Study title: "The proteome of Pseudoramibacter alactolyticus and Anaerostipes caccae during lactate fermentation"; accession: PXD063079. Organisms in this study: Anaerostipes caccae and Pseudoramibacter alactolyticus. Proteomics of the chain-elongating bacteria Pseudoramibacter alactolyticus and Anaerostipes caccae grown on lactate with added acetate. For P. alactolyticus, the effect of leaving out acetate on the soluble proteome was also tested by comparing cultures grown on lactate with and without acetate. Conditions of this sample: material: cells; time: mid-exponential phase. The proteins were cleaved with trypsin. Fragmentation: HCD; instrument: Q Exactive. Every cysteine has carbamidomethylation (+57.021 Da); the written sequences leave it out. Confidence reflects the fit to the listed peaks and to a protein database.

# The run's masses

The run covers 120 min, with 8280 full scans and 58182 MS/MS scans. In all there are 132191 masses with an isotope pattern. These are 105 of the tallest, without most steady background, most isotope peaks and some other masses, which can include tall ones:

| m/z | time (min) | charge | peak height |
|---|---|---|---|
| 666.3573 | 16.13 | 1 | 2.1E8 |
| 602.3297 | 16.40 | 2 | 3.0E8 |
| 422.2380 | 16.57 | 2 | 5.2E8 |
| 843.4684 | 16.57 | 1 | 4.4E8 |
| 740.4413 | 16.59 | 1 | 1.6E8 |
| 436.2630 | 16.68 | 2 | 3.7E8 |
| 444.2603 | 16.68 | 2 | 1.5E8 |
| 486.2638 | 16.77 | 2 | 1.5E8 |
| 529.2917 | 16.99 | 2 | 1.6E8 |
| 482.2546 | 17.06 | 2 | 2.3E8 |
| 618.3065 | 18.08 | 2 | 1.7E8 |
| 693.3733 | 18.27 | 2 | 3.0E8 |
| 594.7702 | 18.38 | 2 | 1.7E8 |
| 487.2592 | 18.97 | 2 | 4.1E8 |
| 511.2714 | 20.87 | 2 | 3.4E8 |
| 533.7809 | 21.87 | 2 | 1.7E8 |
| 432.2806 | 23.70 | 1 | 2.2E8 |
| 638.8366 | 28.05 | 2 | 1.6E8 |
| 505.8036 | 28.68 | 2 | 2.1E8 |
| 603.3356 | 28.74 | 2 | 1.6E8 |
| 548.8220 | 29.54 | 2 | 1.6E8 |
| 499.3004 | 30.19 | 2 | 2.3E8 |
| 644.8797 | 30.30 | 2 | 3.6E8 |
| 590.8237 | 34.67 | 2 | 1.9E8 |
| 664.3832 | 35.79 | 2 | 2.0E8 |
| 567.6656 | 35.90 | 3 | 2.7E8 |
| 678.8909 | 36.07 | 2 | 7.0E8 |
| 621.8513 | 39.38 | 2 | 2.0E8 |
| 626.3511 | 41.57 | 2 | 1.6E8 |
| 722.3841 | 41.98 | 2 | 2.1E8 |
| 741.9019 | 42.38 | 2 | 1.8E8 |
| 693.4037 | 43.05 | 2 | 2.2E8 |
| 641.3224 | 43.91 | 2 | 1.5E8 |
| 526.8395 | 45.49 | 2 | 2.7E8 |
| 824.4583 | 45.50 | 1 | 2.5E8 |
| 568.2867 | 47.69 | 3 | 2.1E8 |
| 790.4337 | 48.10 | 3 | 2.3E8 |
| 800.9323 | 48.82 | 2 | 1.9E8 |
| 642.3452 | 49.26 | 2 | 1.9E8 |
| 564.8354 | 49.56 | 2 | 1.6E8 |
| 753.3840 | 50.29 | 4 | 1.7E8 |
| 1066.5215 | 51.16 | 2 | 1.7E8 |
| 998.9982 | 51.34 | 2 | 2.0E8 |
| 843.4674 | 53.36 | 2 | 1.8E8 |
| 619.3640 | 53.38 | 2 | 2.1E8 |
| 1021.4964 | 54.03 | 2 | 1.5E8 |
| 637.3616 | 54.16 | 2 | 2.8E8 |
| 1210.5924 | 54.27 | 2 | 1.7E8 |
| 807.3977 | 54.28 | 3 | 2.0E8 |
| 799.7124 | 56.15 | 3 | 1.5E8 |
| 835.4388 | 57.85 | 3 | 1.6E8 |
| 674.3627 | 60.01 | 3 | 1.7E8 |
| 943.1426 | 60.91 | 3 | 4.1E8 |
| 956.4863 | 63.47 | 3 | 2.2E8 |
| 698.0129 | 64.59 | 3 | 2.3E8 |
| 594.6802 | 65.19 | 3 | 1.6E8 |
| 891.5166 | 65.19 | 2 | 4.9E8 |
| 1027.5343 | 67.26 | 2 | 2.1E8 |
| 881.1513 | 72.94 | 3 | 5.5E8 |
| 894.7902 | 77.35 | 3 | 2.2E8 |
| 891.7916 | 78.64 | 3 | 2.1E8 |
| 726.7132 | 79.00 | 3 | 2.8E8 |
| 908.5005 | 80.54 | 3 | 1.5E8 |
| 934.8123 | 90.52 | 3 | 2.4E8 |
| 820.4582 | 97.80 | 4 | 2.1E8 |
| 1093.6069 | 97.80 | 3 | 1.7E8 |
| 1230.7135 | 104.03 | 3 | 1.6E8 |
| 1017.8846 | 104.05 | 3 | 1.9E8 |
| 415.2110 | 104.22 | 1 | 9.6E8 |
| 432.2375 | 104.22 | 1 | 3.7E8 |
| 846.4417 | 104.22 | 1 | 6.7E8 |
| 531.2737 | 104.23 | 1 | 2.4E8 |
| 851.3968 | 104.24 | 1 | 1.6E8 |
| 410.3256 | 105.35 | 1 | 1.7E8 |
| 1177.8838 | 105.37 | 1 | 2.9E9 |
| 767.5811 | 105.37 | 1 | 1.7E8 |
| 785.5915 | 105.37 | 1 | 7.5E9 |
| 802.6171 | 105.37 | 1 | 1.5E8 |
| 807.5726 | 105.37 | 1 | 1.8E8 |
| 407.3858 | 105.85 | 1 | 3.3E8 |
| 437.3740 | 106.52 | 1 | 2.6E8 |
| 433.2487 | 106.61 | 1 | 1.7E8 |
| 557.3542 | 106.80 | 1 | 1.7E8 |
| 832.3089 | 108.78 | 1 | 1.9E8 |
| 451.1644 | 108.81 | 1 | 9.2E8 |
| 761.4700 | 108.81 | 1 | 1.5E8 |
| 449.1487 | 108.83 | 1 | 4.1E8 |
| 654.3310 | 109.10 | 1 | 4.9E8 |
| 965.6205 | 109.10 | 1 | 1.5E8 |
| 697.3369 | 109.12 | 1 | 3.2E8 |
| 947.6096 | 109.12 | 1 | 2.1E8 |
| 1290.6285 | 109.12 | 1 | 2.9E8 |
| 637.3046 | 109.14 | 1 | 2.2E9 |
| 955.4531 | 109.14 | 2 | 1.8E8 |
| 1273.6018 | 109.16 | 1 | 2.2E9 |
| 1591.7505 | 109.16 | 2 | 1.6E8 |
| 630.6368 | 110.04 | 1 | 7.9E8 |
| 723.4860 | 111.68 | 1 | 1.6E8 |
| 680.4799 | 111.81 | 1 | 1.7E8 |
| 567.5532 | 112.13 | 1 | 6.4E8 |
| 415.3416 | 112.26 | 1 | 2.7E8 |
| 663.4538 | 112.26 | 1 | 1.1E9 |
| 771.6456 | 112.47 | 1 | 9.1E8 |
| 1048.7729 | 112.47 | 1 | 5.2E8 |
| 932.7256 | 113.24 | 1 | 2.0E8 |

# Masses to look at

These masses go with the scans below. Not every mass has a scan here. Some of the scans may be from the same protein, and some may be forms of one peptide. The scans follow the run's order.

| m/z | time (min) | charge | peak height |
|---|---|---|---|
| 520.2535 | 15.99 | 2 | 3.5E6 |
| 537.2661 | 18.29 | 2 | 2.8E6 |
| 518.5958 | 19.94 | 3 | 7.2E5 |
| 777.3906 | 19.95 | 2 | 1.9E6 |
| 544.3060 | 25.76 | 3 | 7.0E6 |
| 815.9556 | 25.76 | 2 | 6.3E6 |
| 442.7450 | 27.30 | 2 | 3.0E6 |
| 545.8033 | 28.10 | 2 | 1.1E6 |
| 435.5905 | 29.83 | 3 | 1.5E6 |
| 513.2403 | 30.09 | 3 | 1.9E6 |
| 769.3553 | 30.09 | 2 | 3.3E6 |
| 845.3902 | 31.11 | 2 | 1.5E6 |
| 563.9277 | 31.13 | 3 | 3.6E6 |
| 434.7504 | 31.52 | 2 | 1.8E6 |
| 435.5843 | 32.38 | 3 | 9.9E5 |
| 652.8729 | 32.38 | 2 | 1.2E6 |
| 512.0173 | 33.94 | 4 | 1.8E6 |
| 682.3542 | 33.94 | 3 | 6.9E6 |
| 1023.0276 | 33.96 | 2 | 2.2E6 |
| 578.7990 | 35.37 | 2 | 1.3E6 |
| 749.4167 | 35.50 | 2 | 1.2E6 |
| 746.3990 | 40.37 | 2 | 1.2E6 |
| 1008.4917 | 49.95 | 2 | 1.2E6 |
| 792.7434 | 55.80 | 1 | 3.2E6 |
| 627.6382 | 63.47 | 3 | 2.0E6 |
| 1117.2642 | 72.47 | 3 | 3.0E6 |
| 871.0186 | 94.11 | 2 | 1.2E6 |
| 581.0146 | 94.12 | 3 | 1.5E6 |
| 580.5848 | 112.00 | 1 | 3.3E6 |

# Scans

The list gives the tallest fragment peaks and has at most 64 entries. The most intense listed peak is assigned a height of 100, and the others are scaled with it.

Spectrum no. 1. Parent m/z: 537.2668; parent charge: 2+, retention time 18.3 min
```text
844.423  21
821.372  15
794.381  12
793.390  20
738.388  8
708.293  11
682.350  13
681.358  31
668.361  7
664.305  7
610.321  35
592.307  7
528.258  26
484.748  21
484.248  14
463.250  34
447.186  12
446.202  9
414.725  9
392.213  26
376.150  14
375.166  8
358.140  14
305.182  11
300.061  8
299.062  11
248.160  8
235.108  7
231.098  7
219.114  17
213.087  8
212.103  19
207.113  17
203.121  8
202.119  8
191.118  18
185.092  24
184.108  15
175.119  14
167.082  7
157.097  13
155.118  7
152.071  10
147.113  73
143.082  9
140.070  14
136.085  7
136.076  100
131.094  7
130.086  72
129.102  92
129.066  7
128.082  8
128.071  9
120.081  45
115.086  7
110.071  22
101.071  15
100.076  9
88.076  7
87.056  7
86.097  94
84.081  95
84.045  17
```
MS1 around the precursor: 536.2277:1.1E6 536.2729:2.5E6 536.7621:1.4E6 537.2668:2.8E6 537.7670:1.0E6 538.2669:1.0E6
Annotated peaks:
y1 +K: 147.113
y2 +T: 248.160
y3 +G: 305.182
y4 +S: 392.213
y5 +A: 463.250
y6 +F: 610.321
y7 +A: 681.358
y8 +Y: 844.423
y1-H2O: 129.102
y1-NH3: 130.086
y6-H2O: 592.307
b2-H2O: 212.103
b2-NH3: 213.087
b3-H2O: 375.166
b3-NH3: 376.150
b4-H2O: 446.202
b4-NH3: 447.186
b6-H2O: 664.305
a1: 101.071
a2: 202.119
parent-H2O(2+): 528.258
AF-CO internal: 191.118
YA-CO internal: 207.113
AF internal: 219.114
YA internal: 235.108
imm(Q-NH3): 84.045
imm(K-NH3): 84.081
imm(F): 120.081
imm(Y): 136.076
Hits:
1. QTYAFASGTK [0.99]

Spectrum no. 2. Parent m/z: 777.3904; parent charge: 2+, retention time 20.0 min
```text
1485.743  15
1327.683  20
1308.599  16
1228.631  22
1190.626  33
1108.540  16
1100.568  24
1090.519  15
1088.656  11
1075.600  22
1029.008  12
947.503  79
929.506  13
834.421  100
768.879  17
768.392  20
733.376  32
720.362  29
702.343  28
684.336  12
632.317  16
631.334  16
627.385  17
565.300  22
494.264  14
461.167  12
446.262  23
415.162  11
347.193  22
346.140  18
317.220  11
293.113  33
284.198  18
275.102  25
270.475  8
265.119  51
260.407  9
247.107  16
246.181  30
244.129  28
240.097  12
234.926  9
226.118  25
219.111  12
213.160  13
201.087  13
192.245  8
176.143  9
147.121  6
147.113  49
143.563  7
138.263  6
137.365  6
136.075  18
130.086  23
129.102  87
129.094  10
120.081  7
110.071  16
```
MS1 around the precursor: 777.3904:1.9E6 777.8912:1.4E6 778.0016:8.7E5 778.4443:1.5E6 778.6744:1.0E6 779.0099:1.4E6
Annotated peaks:
y1 +K: 147.113
y2 +V: 246.181
y3 +A: 317.220
y4 +E: 446.262
y6 +AD: 632.317
y7 +T: 733.376
y8 +T: 834.421
y9 +L: 947.503
y10 +K: 1075.600
y11 +D: 1190.626
y12(2+) +A: 631.334
b2 +EY: 293.113
b6: 720.362
b12: 1308.599
y1-H2O: 129.102
y1-NH3: 130.086
y9-H2O: 929.506
b2-H2O: 275.102
b3-H2O: 346.140
b4-H2O: 461.167
b6-H2O: 702.343
a2: 265.119
parent-H2O(2+): 768.392
parent-NH3(2+): 768.879
EA internal: 201.087
DK internal: 244.129
imm(Y): 136.075
Hits:
1. EYADKLTTADEAVK [0.99]

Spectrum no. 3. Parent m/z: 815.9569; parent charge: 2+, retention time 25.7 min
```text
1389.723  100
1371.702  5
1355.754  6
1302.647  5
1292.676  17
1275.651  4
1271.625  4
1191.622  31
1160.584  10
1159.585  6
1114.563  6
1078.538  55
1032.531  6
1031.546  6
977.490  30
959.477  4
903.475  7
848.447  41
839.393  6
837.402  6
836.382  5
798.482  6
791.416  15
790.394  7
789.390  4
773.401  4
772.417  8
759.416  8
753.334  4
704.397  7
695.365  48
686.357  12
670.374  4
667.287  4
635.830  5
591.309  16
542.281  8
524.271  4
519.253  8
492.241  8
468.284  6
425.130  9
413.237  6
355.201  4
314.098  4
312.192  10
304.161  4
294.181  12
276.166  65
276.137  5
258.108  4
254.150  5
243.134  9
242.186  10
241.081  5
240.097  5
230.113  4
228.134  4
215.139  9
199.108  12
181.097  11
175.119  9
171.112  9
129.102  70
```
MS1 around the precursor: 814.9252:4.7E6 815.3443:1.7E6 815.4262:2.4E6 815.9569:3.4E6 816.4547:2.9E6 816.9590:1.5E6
Annotated peaks:
y1 +R: 175.119
y2 +T: 276.166
y4 +TD: 492.241
y5 +V: 591.309
y6 +I: 704.397
y8 +GS: 848.447
y9 +E: 977.490
y10 +T: 1078.538
y11 +L: 1191.622
y12 +T: 1292.676
y13 +P: 1389.723
y13(2+): 695.365
y14(2+) +K: 759.416
b2 +IK: 242.186
b13: 1355.754
y9-H2O: 959.477
y12-NH3: 1275.651
y13-H2O: 1371.702
y13-H2O(2+): 686.357
PT-CO internal: 171.112
PT-H2O internal: 181.097
PT internal: 199.108
TL internal: 215.139
PTL-H2O internal: 294.181
PTL internal: 312.192
PTLT internal: 413.237
PTLTE internal: 542.281
Hits:
1. IKPTLTEGSIVTDTR [0.99]

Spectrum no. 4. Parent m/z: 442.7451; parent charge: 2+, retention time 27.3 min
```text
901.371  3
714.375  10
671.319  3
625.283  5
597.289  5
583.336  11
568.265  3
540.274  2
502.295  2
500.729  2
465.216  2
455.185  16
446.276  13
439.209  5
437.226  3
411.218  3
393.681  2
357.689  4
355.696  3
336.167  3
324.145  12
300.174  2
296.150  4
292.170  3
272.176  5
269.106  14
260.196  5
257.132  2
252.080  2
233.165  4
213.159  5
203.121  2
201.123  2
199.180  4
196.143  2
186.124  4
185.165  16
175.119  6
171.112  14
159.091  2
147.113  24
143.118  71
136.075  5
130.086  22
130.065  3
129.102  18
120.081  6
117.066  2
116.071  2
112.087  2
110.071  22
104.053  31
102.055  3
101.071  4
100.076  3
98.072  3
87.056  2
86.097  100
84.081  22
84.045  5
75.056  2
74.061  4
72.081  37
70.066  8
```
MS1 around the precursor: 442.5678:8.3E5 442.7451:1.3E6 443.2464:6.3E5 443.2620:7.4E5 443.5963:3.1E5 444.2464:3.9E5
Annotated peaks: -
Hits: unassigned

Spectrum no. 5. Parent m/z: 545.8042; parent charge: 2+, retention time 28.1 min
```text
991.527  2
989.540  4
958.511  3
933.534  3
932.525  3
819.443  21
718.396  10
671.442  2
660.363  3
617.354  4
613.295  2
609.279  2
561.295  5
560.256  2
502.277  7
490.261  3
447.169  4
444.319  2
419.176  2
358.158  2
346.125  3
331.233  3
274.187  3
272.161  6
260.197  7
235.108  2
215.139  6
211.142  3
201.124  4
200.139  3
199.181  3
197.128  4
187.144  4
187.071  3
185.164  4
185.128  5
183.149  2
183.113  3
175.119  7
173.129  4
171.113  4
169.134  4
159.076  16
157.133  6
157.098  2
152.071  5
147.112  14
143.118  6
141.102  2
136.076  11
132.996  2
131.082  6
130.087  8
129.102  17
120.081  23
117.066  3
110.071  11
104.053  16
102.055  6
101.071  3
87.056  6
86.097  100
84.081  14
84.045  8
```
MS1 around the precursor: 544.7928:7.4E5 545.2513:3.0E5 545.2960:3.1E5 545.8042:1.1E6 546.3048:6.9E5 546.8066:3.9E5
Annotated peaks:
y1 +K: 147.112
y2 +L: 260.197
y5 +DEI: 617.354
y6 +T: 718.396
y7 +T: 819.443
y8 +L: 932.525
y9 +G: 989.540
b2 +TG: 159.076
b3 +L: 272.161
y1-H2O: 129.102
y1-NH3: 130.087
a2: 131.082
GL-CO internal: 143.118
GL internal: 171.113
LT-CO internal: 187.144
LT-H2O internal: 197.128
LT internal: 215.139
TDE internal: 346.125
DEI internal: 358.158
TTDE internal: 447.169
imm(E-H2O): 84.045
imm(K-NH3): 84.081
imm(L/I): 86.097
imm(E): 102.055
y8+i: 933.534
Hits:
1. TGLTTDEILK [0.99]

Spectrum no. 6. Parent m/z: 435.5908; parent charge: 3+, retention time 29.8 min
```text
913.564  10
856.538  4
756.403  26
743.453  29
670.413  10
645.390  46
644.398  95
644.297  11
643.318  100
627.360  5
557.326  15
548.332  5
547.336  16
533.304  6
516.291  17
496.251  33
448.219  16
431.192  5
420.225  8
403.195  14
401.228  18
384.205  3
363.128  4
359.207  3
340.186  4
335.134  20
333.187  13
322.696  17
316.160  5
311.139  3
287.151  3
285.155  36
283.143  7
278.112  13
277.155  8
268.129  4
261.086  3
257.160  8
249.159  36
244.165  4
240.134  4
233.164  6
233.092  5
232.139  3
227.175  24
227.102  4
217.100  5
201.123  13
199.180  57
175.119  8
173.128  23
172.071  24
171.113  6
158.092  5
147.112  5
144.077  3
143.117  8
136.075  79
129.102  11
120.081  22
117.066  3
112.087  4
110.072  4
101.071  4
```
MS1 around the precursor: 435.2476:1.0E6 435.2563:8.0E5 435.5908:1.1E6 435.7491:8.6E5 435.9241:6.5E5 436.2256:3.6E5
Annotated peaks:
y1 +K: 147.112
y2 +P: 244.165
y4 +FR: 547.336
y5 +P: 644.398
y5(2+): 322.696
y6 +V: 743.453
y7 +I: 856.538
y8 +G: 913.564
b2 +IY: 277.155
b4 +NG: 448.219
y1-H2O: 129.102
y5-NH3: 627.360
b4-NH3: 431.192
a2: 249.159
a4: 420.225
NGI internal: 285.155
YNG internal: 335.134
PFR internal: 401.228
imm(R-NH3): 112.087
imm(F): 120.081
imm(Y): 136.075
Hits:
1. IYNGIVPFRPK via the M+1 peak [0.99]

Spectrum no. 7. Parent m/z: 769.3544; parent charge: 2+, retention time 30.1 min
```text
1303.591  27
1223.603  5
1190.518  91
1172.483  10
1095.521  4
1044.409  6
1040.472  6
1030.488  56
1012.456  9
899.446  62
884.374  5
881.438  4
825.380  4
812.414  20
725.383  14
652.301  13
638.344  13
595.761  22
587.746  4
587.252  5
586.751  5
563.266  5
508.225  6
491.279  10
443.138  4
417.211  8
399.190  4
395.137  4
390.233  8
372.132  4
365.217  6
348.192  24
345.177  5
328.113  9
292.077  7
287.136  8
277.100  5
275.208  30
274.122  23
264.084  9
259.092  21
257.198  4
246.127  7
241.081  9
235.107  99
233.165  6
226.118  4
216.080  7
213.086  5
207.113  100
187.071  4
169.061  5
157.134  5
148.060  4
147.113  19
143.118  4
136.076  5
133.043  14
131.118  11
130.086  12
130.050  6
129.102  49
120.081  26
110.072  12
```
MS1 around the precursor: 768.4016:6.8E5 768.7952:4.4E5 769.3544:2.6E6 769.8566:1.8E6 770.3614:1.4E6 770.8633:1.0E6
Annotated peaks:
y1 +K: 147.113
y2 +K: 275.208
y3 +D: 390.233
y4 +T: 491.279
y5 +F: 638.344
y6 +S: 725.383
y7 +S: 812.414
y8 +S: 899.446
y9 +M: 1030.488
y10 +C: 1190.518
y10(2+): 595.761
y11 +I: 1303.591
y11(2+): 652.301
b2 +SF: 235.107
b3 +I: 348.192
b4 +C: 508.225
y1-H2O: 129.102
y1-NH3: 130.086
y2-H2O: 257.198
y8-H2O: 881.438
y10-H2O(2+): 586.751
y10-NH3(2+): 587.252
a2: 207.113
IC-CO internal: 246.127
CM-CO internal: 264.084
IC internal: 274.122
CM internal: 292.077
TDK internal: 345.177
imm(F): 120.081
imm(C(cam)): 133.043
Hits:
1. SFICMSSSFTDKK [0.99]

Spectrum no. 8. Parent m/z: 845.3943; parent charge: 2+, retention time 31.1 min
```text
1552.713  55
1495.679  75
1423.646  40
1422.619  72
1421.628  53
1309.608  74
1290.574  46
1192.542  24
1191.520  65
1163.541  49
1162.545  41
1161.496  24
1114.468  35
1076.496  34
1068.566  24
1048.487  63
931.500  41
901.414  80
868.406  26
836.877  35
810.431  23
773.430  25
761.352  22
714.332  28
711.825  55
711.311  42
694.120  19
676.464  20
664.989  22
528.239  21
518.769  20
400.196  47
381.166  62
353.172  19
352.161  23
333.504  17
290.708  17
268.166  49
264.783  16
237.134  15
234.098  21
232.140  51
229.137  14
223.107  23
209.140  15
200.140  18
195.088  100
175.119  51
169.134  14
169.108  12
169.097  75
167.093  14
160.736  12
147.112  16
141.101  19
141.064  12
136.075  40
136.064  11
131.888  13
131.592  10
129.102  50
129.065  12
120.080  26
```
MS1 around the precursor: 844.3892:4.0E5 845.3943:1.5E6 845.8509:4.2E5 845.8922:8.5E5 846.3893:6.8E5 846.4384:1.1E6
Annotated peaks:
y1 +R: 175.119
y8: 901.414
y9 +F: 1048.487
y10 +N: 1162.545
y11 +F: 1309.608
y12 +W: 1495.679
y13 +G: 1552.713
b2 +HG: 195.088
b3 +W: 381.166
b4 +F: 528.239
a2: 167.093
a3: 353.172
parent-NH3(2+): 836.877
imm(F): 120.080
imm(Y): 136.075
y10+i: 1163.541
Hits:
1. HGWFNFGPNASHYR [0.90]

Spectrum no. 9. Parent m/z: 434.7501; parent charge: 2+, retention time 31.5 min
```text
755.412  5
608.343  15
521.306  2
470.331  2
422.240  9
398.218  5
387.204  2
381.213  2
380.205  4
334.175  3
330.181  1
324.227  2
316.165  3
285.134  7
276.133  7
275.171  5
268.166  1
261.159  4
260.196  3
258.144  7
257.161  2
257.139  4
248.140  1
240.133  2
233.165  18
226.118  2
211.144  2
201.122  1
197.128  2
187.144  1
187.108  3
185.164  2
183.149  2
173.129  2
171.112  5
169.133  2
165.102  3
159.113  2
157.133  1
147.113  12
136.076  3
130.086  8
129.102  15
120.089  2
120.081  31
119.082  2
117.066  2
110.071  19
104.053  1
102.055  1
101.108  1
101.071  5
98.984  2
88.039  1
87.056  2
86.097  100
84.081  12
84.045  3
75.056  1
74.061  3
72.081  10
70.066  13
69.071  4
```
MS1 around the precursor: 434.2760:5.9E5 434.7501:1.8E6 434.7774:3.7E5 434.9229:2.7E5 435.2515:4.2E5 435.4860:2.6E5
Annotated peaks:
y1 +K: 147.113
y2 +Q: 275.171
y3 +F: 422.240
y4 +V: 521.306
y5 +S: 608.343
y6 +F: 755.412
b2 +IF: 261.159
y1-H2O: 129.102
y1-NH3: 130.086
y2-H2O: 257.161
y2-NH3: 258.144
b3-H2O: 330.181
a2: 233.165
SV-CO internal: 159.113
SV internal: 187.108
FQ-CO internal: 248.140
FQ internal: 276.133
FSV-H2O internal: 316.165
FSV internal: 334.175
imm(V): 72.081
imm(Q-NH3): 84.045
imm(K-NH3): 84.081
imm(L/I): 86.097
imm(Q): 101.071
imm(K): 101.108
imm(F): 120.081
Hits:
1. IFSVFQK [0.99]

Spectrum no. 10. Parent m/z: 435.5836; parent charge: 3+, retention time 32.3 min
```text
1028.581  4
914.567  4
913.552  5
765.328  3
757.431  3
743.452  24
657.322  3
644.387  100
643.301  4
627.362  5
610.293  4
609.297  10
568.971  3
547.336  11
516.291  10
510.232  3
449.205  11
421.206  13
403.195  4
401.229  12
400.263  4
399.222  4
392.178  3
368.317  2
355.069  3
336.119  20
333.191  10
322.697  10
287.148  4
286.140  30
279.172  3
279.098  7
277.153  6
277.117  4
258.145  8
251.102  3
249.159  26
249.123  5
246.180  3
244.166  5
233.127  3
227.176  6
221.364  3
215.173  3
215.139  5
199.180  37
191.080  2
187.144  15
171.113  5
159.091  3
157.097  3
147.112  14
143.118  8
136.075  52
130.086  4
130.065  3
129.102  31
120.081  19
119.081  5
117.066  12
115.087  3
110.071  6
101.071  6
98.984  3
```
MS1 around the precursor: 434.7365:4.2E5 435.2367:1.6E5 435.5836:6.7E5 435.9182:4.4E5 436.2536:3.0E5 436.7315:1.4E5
Annotated peaks:
y1 +K: 147.112
y2 +P: 244.166
y3 +R: 400.263
y4 +F: 547.336
y5 +P: 644.387
y5(2+): 322.697
y6 +V: 743.452
y8 +GI: 913.552
y9 +N(deam): 1028.581
b2 +IY: 277.153
b3 +N(deam): 392.178
b4 +G: 449.205
y1-H2O: 129.102
y1-NH3: 130.086
y5-NH3: 627.362
a2: 249.159
a4: 421.206
GI-CO internal: 143.118
GI internal: 171.113
YN(deam)-CO internal: 251.102
YN(deam) internal: 279.098
N(deam)GI internal: 286.140
YN(deam)G internal: 336.119
PFR internal: 401.229
imm(F): 120.081
imm(Y): 136.075
Hits:
1. IYN(deam)GIVPFRPK [0.99]

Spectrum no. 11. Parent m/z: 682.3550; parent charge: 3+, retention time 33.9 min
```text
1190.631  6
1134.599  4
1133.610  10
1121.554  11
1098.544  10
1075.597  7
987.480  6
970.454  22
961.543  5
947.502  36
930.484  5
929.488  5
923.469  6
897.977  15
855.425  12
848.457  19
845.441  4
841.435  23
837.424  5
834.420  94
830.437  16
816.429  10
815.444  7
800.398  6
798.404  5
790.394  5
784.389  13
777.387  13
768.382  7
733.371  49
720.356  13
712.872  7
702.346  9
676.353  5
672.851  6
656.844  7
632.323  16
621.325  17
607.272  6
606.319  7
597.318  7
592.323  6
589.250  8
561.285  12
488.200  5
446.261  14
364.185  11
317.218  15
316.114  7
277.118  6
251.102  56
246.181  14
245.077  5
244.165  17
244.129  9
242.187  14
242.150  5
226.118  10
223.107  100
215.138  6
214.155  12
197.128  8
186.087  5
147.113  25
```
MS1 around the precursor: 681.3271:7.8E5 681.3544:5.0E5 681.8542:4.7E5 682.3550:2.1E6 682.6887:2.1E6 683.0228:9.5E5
Compared with scan 2, the neutral mass is about 491.28 Da heavier. Recurring here: that scan's y3, y4, y6, y7, y8, y9, y10 and y11. Moved by the same mass: scan 2's b2 to 784.389 (b6 here).
Annotated peaks:
y1 +K: 147.113
y2 +V: 246.181
y3 +A: 317.218
y4 +E: 446.261
y5 +D: 561.285
y6 +A: 632.323
y7 +T: 733.371
y8 +T: 834.420
y9 +L: 947.502
y10 +K: 1075.597
y11 +D: 1190.631
y13(2+) +YA: 712.872
y14(2+) +E: 777.387
y15(2+) +K: 841.435
y16(2+) +L: 897.977
b2 +SY: 251.102
b3 +L: 364.185
b5 +KE: 621.325
b6 +Y: 784.389
b7 +A: 855.425
b8 +D: 970.454
b9 +K: 1098.544
b10(2+) +L: 606.319
b11(2+) +T: 656.844
b14(2+) +TAD: 800.398
y9-H2O: 929.488
y9-NH3: 930.484
y14-H2O(2+): 768.382
b10-H2O(2+): 597.318
a2: 223.107
parent-H2O(3+): 676.353
LT-H2O internal: 197.128
LT internal: 215.138
LK internal: 242.187
DK internal: 244.129
DE internal: 245.077
ADE internal: 316.114
Hits:
1. SYLKEYADKLTTADEAVK [0.99]

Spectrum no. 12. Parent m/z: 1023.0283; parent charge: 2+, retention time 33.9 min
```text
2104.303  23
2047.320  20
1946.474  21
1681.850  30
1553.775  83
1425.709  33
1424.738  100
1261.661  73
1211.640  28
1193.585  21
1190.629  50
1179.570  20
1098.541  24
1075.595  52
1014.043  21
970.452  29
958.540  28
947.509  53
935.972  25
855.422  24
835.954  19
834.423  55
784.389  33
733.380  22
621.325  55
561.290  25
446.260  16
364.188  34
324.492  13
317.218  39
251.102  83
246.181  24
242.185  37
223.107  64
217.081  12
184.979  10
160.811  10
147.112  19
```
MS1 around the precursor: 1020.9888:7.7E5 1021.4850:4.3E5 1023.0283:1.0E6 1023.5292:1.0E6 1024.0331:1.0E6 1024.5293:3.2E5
Same neutral mass as scan 11, in a different charge state and at about the same time. The peaks in common include that scan's y3, y4, y5, y7, y8, y9, y10 and y11.
Annotated peaks:
y1 +K: 147.112
y2 +V: 246.181
y3 +A: 317.218
y4 +E: 446.260
y5 +D: 561.290
y7 +TA: 733.380
y8 +T: 834.423
y9 +L: 947.509
y10 +K: 1075.595
y11 +D: 1190.629
y12 +A: 1261.661
y13 +Y: 1424.738
y14 +E: 1553.775
y15 +K: 1681.850
b2 +SY: 251.102
b3 +L: 364.188
b5 +KE: 621.325
b6 +Y: 784.389
b7 +A: 855.422
b8 +D: 970.452
b9 +K: 1098.541
b10 +L: 1211.640
a2: 223.107
LK internal: 242.185
Hits:
1. SYLKEYADKLTTADEAVK [0.99]

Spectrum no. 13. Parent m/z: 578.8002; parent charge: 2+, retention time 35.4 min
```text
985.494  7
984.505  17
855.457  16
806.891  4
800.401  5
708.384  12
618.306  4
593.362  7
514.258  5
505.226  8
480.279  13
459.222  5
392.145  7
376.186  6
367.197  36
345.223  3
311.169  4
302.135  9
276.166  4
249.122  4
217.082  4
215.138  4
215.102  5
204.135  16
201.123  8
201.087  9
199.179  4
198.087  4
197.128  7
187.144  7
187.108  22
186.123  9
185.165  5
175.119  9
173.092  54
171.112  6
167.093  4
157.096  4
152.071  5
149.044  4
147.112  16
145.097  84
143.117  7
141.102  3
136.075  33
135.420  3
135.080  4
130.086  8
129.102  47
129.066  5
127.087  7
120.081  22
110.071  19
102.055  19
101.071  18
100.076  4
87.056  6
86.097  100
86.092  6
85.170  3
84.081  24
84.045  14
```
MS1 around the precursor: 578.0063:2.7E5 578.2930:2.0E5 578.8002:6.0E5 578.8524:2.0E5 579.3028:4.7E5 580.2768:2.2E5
Annotated peaks:
y1 +K: 147.112
y2 +G: 204.135
y3 +Y: 367.197
y4 +I: 480.279
y5 +I: 593.362
y6 +D: 708.384
y7 +F: 855.457
y8 +E: 984.505
b2 +TA: 173.092
b3 +E: 302.135
y1-H2O: 129.102
y1-NH3: 130.086
y2-H2O: 186.123
y2-NH3: 187.108
a2: 145.097
AE internal: 201.087
FDI internal: 376.186
EFD internal: 392.145
EFDI internal: 505.226
imm(E-H2O): 84.045
imm(K-NH3): 84.081
imm(L/I): 86.097
imm(E): 102.055
imm(F): 120.081
imm(Y): 136.075
Hits:
1. TAEFDIIYGK [0.99]

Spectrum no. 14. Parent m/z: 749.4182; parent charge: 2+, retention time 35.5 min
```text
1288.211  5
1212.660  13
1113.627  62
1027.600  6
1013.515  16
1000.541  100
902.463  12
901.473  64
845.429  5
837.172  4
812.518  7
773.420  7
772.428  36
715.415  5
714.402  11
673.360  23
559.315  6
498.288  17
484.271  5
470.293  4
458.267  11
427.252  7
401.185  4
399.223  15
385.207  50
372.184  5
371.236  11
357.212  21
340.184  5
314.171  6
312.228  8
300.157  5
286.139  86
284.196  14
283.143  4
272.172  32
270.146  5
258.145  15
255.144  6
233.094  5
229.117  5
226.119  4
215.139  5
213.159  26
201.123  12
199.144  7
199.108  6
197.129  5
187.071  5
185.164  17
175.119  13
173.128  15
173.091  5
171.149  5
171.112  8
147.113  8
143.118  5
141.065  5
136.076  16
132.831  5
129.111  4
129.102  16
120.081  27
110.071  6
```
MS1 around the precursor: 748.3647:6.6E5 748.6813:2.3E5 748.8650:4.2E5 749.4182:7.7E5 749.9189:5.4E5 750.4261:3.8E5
Annotated peaks:
y1 +R: 175.119
y2 +P: 272.172
y3 +V: 371.236
y4 +S: 458.267
y5 +T: 559.315
y6 +N: 673.360
y7 +V: 772.428
y8 +E: 901.473
y9 +V: 1000.541
y10 +I: 1113.627
b2 +AD: 187.071
b3 +V: 286.139
b4 +V: 385.207
b5 +I: 498.288
y2-NH3: 255.144
a3: 258.145
a4: 357.212
a5: 470.293
VV-CO internal: 171.149
VI-CO internal: 185.164
VP internal: 197.129
VV internal: 199.144
VE-CO internal: 201.123
VI internal: 213.159
VE internal: 229.117
VVI internal: 312.228
DVV internal: 314.171
DVVI internal: 427.252
Hits:
1. ADVVIVEVNTSVPR [0.99]

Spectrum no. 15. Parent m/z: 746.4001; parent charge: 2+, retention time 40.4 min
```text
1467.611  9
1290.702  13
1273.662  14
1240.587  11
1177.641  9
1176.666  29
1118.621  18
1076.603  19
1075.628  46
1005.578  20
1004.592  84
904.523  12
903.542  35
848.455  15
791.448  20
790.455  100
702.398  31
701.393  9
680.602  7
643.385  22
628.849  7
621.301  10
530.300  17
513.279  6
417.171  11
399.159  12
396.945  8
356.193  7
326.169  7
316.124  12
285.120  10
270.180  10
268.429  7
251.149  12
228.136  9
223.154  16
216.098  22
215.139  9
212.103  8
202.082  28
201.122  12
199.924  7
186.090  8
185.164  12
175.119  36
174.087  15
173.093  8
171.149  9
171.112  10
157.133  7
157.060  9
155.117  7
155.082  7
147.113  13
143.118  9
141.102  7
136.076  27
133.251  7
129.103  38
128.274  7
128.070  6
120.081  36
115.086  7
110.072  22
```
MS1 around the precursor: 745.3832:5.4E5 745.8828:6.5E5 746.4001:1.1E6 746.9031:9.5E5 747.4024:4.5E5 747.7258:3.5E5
Annotated peaks:
y1 +R: 175.119
y4 +NQL: 530.300
y5 +I: 643.385
y6 +F: 790.455
y7 +I: 903.542
y8 +T: 1004.592
y9 +A: 1075.628
y10 +T: 1176.666
y11 +N: 1290.702
b2 +NS: 202.082
b3 +N: 316.124
b4 +T: 417.171
y4-NH3: 513.279
b4-H2O: 399.159
a2: 174.087
TA-H2O internal: 155.082
TA internal: 173.093
TI internal: 215.139
NT internal: 216.098
IN internal: 228.136
INQ internal: 356.193
imm(F): 120.081
Hits:
1. NSNTATIFINQLR [0.99]

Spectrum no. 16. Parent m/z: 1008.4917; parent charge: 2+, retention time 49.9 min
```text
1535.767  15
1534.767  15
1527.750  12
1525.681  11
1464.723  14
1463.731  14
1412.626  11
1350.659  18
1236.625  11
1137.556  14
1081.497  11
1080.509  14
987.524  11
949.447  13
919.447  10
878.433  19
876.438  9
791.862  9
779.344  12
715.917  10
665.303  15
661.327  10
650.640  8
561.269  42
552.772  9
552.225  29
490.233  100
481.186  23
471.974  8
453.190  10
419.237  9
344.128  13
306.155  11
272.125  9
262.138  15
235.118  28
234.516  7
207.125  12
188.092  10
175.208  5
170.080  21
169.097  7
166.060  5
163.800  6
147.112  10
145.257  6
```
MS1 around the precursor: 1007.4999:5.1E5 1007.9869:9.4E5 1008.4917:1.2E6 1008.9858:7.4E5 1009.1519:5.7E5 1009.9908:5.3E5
Annotated peaks:
y1 +K: 147.112
y2 +D: 262.138
y4 +PM: 490.233
y5 +A: 561.269
y10: 1137.556
y11 +V: 1236.625
y12 +N: 1350.659
y13 +L: 1463.731
y14 +A: 1534.767
b3 +DMP: 344.128
b4 +H: 481.186
b5 +A: 552.225
b6 +L: 665.303
b7 +N: 779.344
b8 +V: 878.433
b9 +A: 949.447
b10 +M: 1080.509
y16-NH3(2+): 876.438
a4: 453.190
AP internal: 169.097
PH-CO internal: 207.125
PH internal: 235.118
PHA internal: 306.155
PHAL internal: 419.237
y13+i: 1464.723
y14+i: 1535.767
Hits:
1. DMPHALNVAMFQVAPMDK via the M+1 peak [0.90]

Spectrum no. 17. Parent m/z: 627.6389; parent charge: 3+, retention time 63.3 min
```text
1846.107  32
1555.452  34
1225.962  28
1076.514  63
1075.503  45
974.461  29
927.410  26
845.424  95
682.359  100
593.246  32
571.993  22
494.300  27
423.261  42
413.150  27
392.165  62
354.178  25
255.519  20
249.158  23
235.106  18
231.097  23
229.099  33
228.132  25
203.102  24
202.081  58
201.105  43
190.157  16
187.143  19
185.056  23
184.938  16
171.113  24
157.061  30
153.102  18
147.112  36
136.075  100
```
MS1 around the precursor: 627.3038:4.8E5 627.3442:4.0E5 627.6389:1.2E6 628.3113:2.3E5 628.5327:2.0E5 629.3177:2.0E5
Annotated peaks:
y1 +K: 147.112
y3 +YL: 423.261
y4 +A: 494.300
y6 +GM: 682.359
y7 +Y: 845.424
y8 +E: 974.461
y9 +T: 1075.503
b2 +SN: 202.081
b5 +PMY: 593.246
b2-NH3: 185.056
b4-NH3: 413.150
PM-CO internal: 201.105
TE-CO internal: 203.102
PM internal: 229.099
TE internal: 231.097
AY internal: 235.106
PMY internal: 392.165
imm(Y): 136.075
y9+i: 1076.514
Hits:
1. SNPMYIVTEYGMAYLK via the M+1 peak [0.99]

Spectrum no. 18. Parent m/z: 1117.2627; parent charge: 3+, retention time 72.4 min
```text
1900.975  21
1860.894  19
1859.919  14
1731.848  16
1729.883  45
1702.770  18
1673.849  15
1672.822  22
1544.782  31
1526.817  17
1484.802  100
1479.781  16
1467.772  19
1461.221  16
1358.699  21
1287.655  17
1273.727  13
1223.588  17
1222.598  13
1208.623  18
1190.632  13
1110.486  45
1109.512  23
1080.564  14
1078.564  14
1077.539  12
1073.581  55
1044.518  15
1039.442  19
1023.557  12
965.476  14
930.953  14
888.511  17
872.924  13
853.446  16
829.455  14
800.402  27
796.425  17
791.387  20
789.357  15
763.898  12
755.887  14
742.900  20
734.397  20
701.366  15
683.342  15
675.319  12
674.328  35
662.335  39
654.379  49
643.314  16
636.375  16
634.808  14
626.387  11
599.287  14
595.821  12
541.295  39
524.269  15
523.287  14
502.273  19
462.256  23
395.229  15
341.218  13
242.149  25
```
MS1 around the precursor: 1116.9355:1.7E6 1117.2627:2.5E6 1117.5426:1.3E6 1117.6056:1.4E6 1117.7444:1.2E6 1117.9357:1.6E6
Annotated peaks:
y4: 462.256
y6 +AE: 662.335
y8 +LI: 888.511
y10 +GQ: 1073.581
y14: 1484.802
y14(2+): 742.900
y17 +GGM: 1729.883
b2 +QI: 242.149
b3 +V: 341.218
b5 +AE: 541.295
b6 +I: 654.379
y14-NH3: 1467.772
b4-NH3: 395.229
b5-H2O: 523.287
b5-NH3: 524.269
b6-H2O: 636.375
b7-NH3: 734.397
b11-H2O: 1077.539
b12-H2O: 1190.632
a6: 626.387
Hits:
1. QIVAEIPDGATLQLGIGGMPNTVGQLIAESDLK via the M+1 peak [0.85]

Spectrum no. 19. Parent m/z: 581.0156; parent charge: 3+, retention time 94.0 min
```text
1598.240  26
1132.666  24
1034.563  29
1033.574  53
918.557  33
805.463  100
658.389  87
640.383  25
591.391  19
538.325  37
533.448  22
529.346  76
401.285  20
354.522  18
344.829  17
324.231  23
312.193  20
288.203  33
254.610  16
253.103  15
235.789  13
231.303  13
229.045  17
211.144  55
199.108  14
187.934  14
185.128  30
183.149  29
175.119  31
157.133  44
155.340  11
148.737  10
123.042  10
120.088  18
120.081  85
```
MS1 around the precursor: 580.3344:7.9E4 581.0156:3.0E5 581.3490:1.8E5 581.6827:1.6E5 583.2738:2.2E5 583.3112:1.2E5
Annotated peaks:
y1 +R: 175.119
y2 +L: 288.203
y3 +I: 401.285
y4 +Q: 529.346
y5 +E: 658.389
y6 +F: 805.463
y8 +DL: 1033.574
b2 +AL: 185.128
y5-H2O: 640.383
b6-H2O: 591.391
a2: 157.133
PL-CO internal: 183.149
TP internal: 199.108
PL internal: 211.144
LTP internal: 312.193
PLI internal: 324.231
PLIVD internal: 538.325
imm(F): 120.081
Hits:
1. ALTPLIVDLFEQILR [0.99]

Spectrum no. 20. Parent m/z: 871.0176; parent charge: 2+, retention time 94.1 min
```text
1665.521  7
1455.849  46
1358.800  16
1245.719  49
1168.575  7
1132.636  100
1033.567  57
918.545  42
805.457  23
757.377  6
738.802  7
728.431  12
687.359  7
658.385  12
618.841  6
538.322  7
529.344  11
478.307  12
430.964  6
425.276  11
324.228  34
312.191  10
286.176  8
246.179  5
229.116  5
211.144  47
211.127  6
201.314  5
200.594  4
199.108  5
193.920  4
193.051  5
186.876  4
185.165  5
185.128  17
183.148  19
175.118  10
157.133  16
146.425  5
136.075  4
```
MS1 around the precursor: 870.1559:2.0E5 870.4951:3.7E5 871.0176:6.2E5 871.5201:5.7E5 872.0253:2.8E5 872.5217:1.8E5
The same neutral mass as scan 19, in a different charge state and at about the same time. Shared peaks include scan 19's b2, y1, y4, y5, y6 and y8.
Annotated peaks:
y1 +R: 175.118
y4 +QIL: 529.344
y5 +E: 658.385
y6 +F: 805.457
y7 +L: 918.545
y8 +D: 1033.567
y9 +V: 1132.636
y10 +I: 1245.719
y11 +L: 1358.800
y12 +P: 1455.849
y12(2+): 728.431
b2 +AL: 185.128
b3 +T: 286.176
b5-H2O: 478.307
a2: 157.133
PL-CO internal: 183.148
TP internal: 199.108
PL internal: 211.144
DL internal: 229.116
LTP internal: 312.191
PLI internal: 324.228
LTPL internal: 425.276
PLIVD internal: 538.322
Hits:
1. ALTPLIVDLFEQILR [0.99]

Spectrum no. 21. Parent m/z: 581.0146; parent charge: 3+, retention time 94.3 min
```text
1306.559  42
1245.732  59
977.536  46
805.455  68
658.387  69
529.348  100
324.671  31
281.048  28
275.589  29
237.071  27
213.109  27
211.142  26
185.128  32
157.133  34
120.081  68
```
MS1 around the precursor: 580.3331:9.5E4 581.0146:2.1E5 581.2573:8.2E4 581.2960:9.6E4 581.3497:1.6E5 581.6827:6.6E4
Same neutral mass as scan 20, at another charge and at about the same time. The peaks in common include scan 20's b2, y4, y5 and y6.
Annotated peaks:
y4: 529.348
y5 +E: 658.387
y6 +F: 805.455
b2 +AL: 185.128
a2: 157.133
PL internal: 211.142
imm(F): 120.081
Hits:
1. ALTPLIVDLFEQILR [0.90]

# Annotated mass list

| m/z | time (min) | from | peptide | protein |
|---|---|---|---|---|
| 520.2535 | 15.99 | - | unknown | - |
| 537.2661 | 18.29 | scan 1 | QTYAFASGTK | Butyryl-CoA:acetate CoA-transferase (E6MJR7) |
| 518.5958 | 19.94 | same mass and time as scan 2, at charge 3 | EYADKLTTADEAVK | Butyryl-CoA:acetate CoA-transferase (E6MJR7) |
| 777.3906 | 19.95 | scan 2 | EYADKLTTADEAVK | Butyryl-CoA:acetate CoA-transferase (E6MJR7) |
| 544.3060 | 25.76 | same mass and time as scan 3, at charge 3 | IKPTLTEGSIVTDTR | Butyryl-CoA:acetate CoA-transferase (E6MJR7) |
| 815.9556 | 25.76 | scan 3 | IKPTLTEGSIVTDTR | Butyryl-CoA:acetate CoA-transferase (E6MJR7) |
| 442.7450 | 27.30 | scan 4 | unknown | - |
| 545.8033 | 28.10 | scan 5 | TGLTTDEILK | Putative CRISPR-associated protein, Csm6 family (E6MH22) |
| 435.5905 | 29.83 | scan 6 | IYNGIVPFRPK via the M+1 peak | Butyryl-CoA:acetate CoA-transferase (E6MJR7) |
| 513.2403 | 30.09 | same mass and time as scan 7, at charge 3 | SFICMSSSFTDKK | Butyryl-CoA:acetate CoA-transferase (E6MJR7) |
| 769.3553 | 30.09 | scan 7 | SFICMSSSFTDKK | Butyryl-CoA:acetate CoA-transferase (E6MJR7) |
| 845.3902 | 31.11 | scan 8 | HGWFNFGPNASHYR | Butyryl-CoA:acetate CoA-transferase (E6MJR7) |
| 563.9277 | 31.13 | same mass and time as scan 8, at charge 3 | HGWFNFGPNASHYR | Butyryl-CoA:acetate CoA-transferase (E6MJR7) |
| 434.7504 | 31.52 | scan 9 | IFSVFQK | Putative CRISPR-associated protein, Csm6 family (E6MH22) |
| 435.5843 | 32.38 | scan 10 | IYN(deam)GIVPFRPK | Butyryl-CoA:acetate CoA-transferase (E6MJR7) |
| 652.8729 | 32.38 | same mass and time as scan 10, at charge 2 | IYN(deam)GIVPFRPK | Butyryl-CoA:acetate CoA-transferase (E6MJR7) |
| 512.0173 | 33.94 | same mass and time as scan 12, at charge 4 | SYLKEYADKLTTADEAVK | Butyryl-CoA:acetate CoA-transferase (E6MJR7) |
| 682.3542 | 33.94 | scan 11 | SYLKEYADKLTTADEAVK | Butyryl-CoA:acetate CoA-transferase (E6MJR7) |
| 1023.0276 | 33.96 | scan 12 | SYLKEYADKLTTADEAVK | Butyryl-CoA:acetate CoA-transferase (E6MJR7) |
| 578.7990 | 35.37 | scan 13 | TAEFDIIYGK | recA |
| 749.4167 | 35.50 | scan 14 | ADVVIVEVNTSVPR | Butyryl-CoA:acetate CoA-transferase (E6MJR7) |
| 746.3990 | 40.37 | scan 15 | NSNTATIFINQLR | recA |
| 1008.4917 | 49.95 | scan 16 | DMPHALNVAMFQVAPMDK via the M+1 peak | Butyryl-CoA:acetate CoA-transferase (E6MJR7) |
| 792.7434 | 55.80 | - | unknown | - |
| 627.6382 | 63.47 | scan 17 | SNPMYIVTEYGMAYLK via the M+1 peak | Butyryl-CoA:acetate CoA-transferase (E6MJR7) |
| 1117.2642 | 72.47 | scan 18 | QIVAEIPDGATLQLGIGGMPNTVGQLIAESDLK via the M+1 peak | Butyryl-CoA:acetate CoA-transferase (E6MJR7) |
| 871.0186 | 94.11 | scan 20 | ALTPLIVDLFEQILR | Putative CRISPR-associated protein, Csm6 family (E6MH22) |
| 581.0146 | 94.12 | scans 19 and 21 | ALTPLIVDLFEQILR | Putative CRISPR-associated protein, Csm6 family (E6MH22) |
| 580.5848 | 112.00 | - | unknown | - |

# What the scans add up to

- Scans 1, 2, 3, 6, 7, 8, 10, 11, 12, 14, 16, 17 and 18: 11 peptides of Butyryl-CoA:acetate CoA-transferase (HMP0721_2252, E6MJR7). These scans cover residues 2-19, 55-65, 112-143, 149-162, 205-237, 271-280, 358-370 and 377-407 of its 446 residues.
- Scans 5, 9, 19, 20 and 21: 3 peptides of Putative CRISPR-associated protein, Csm6 family (HMP0721_1306, E6MH22). These scans cover residues 285-299, 355-361 and 424-433 of its 469 residues.
- Scans 13 and 15: 2 peptides of Protein RecA (recA, E6MFG7). These scans cover residues 198-210 and 271-280 of its 370 residues.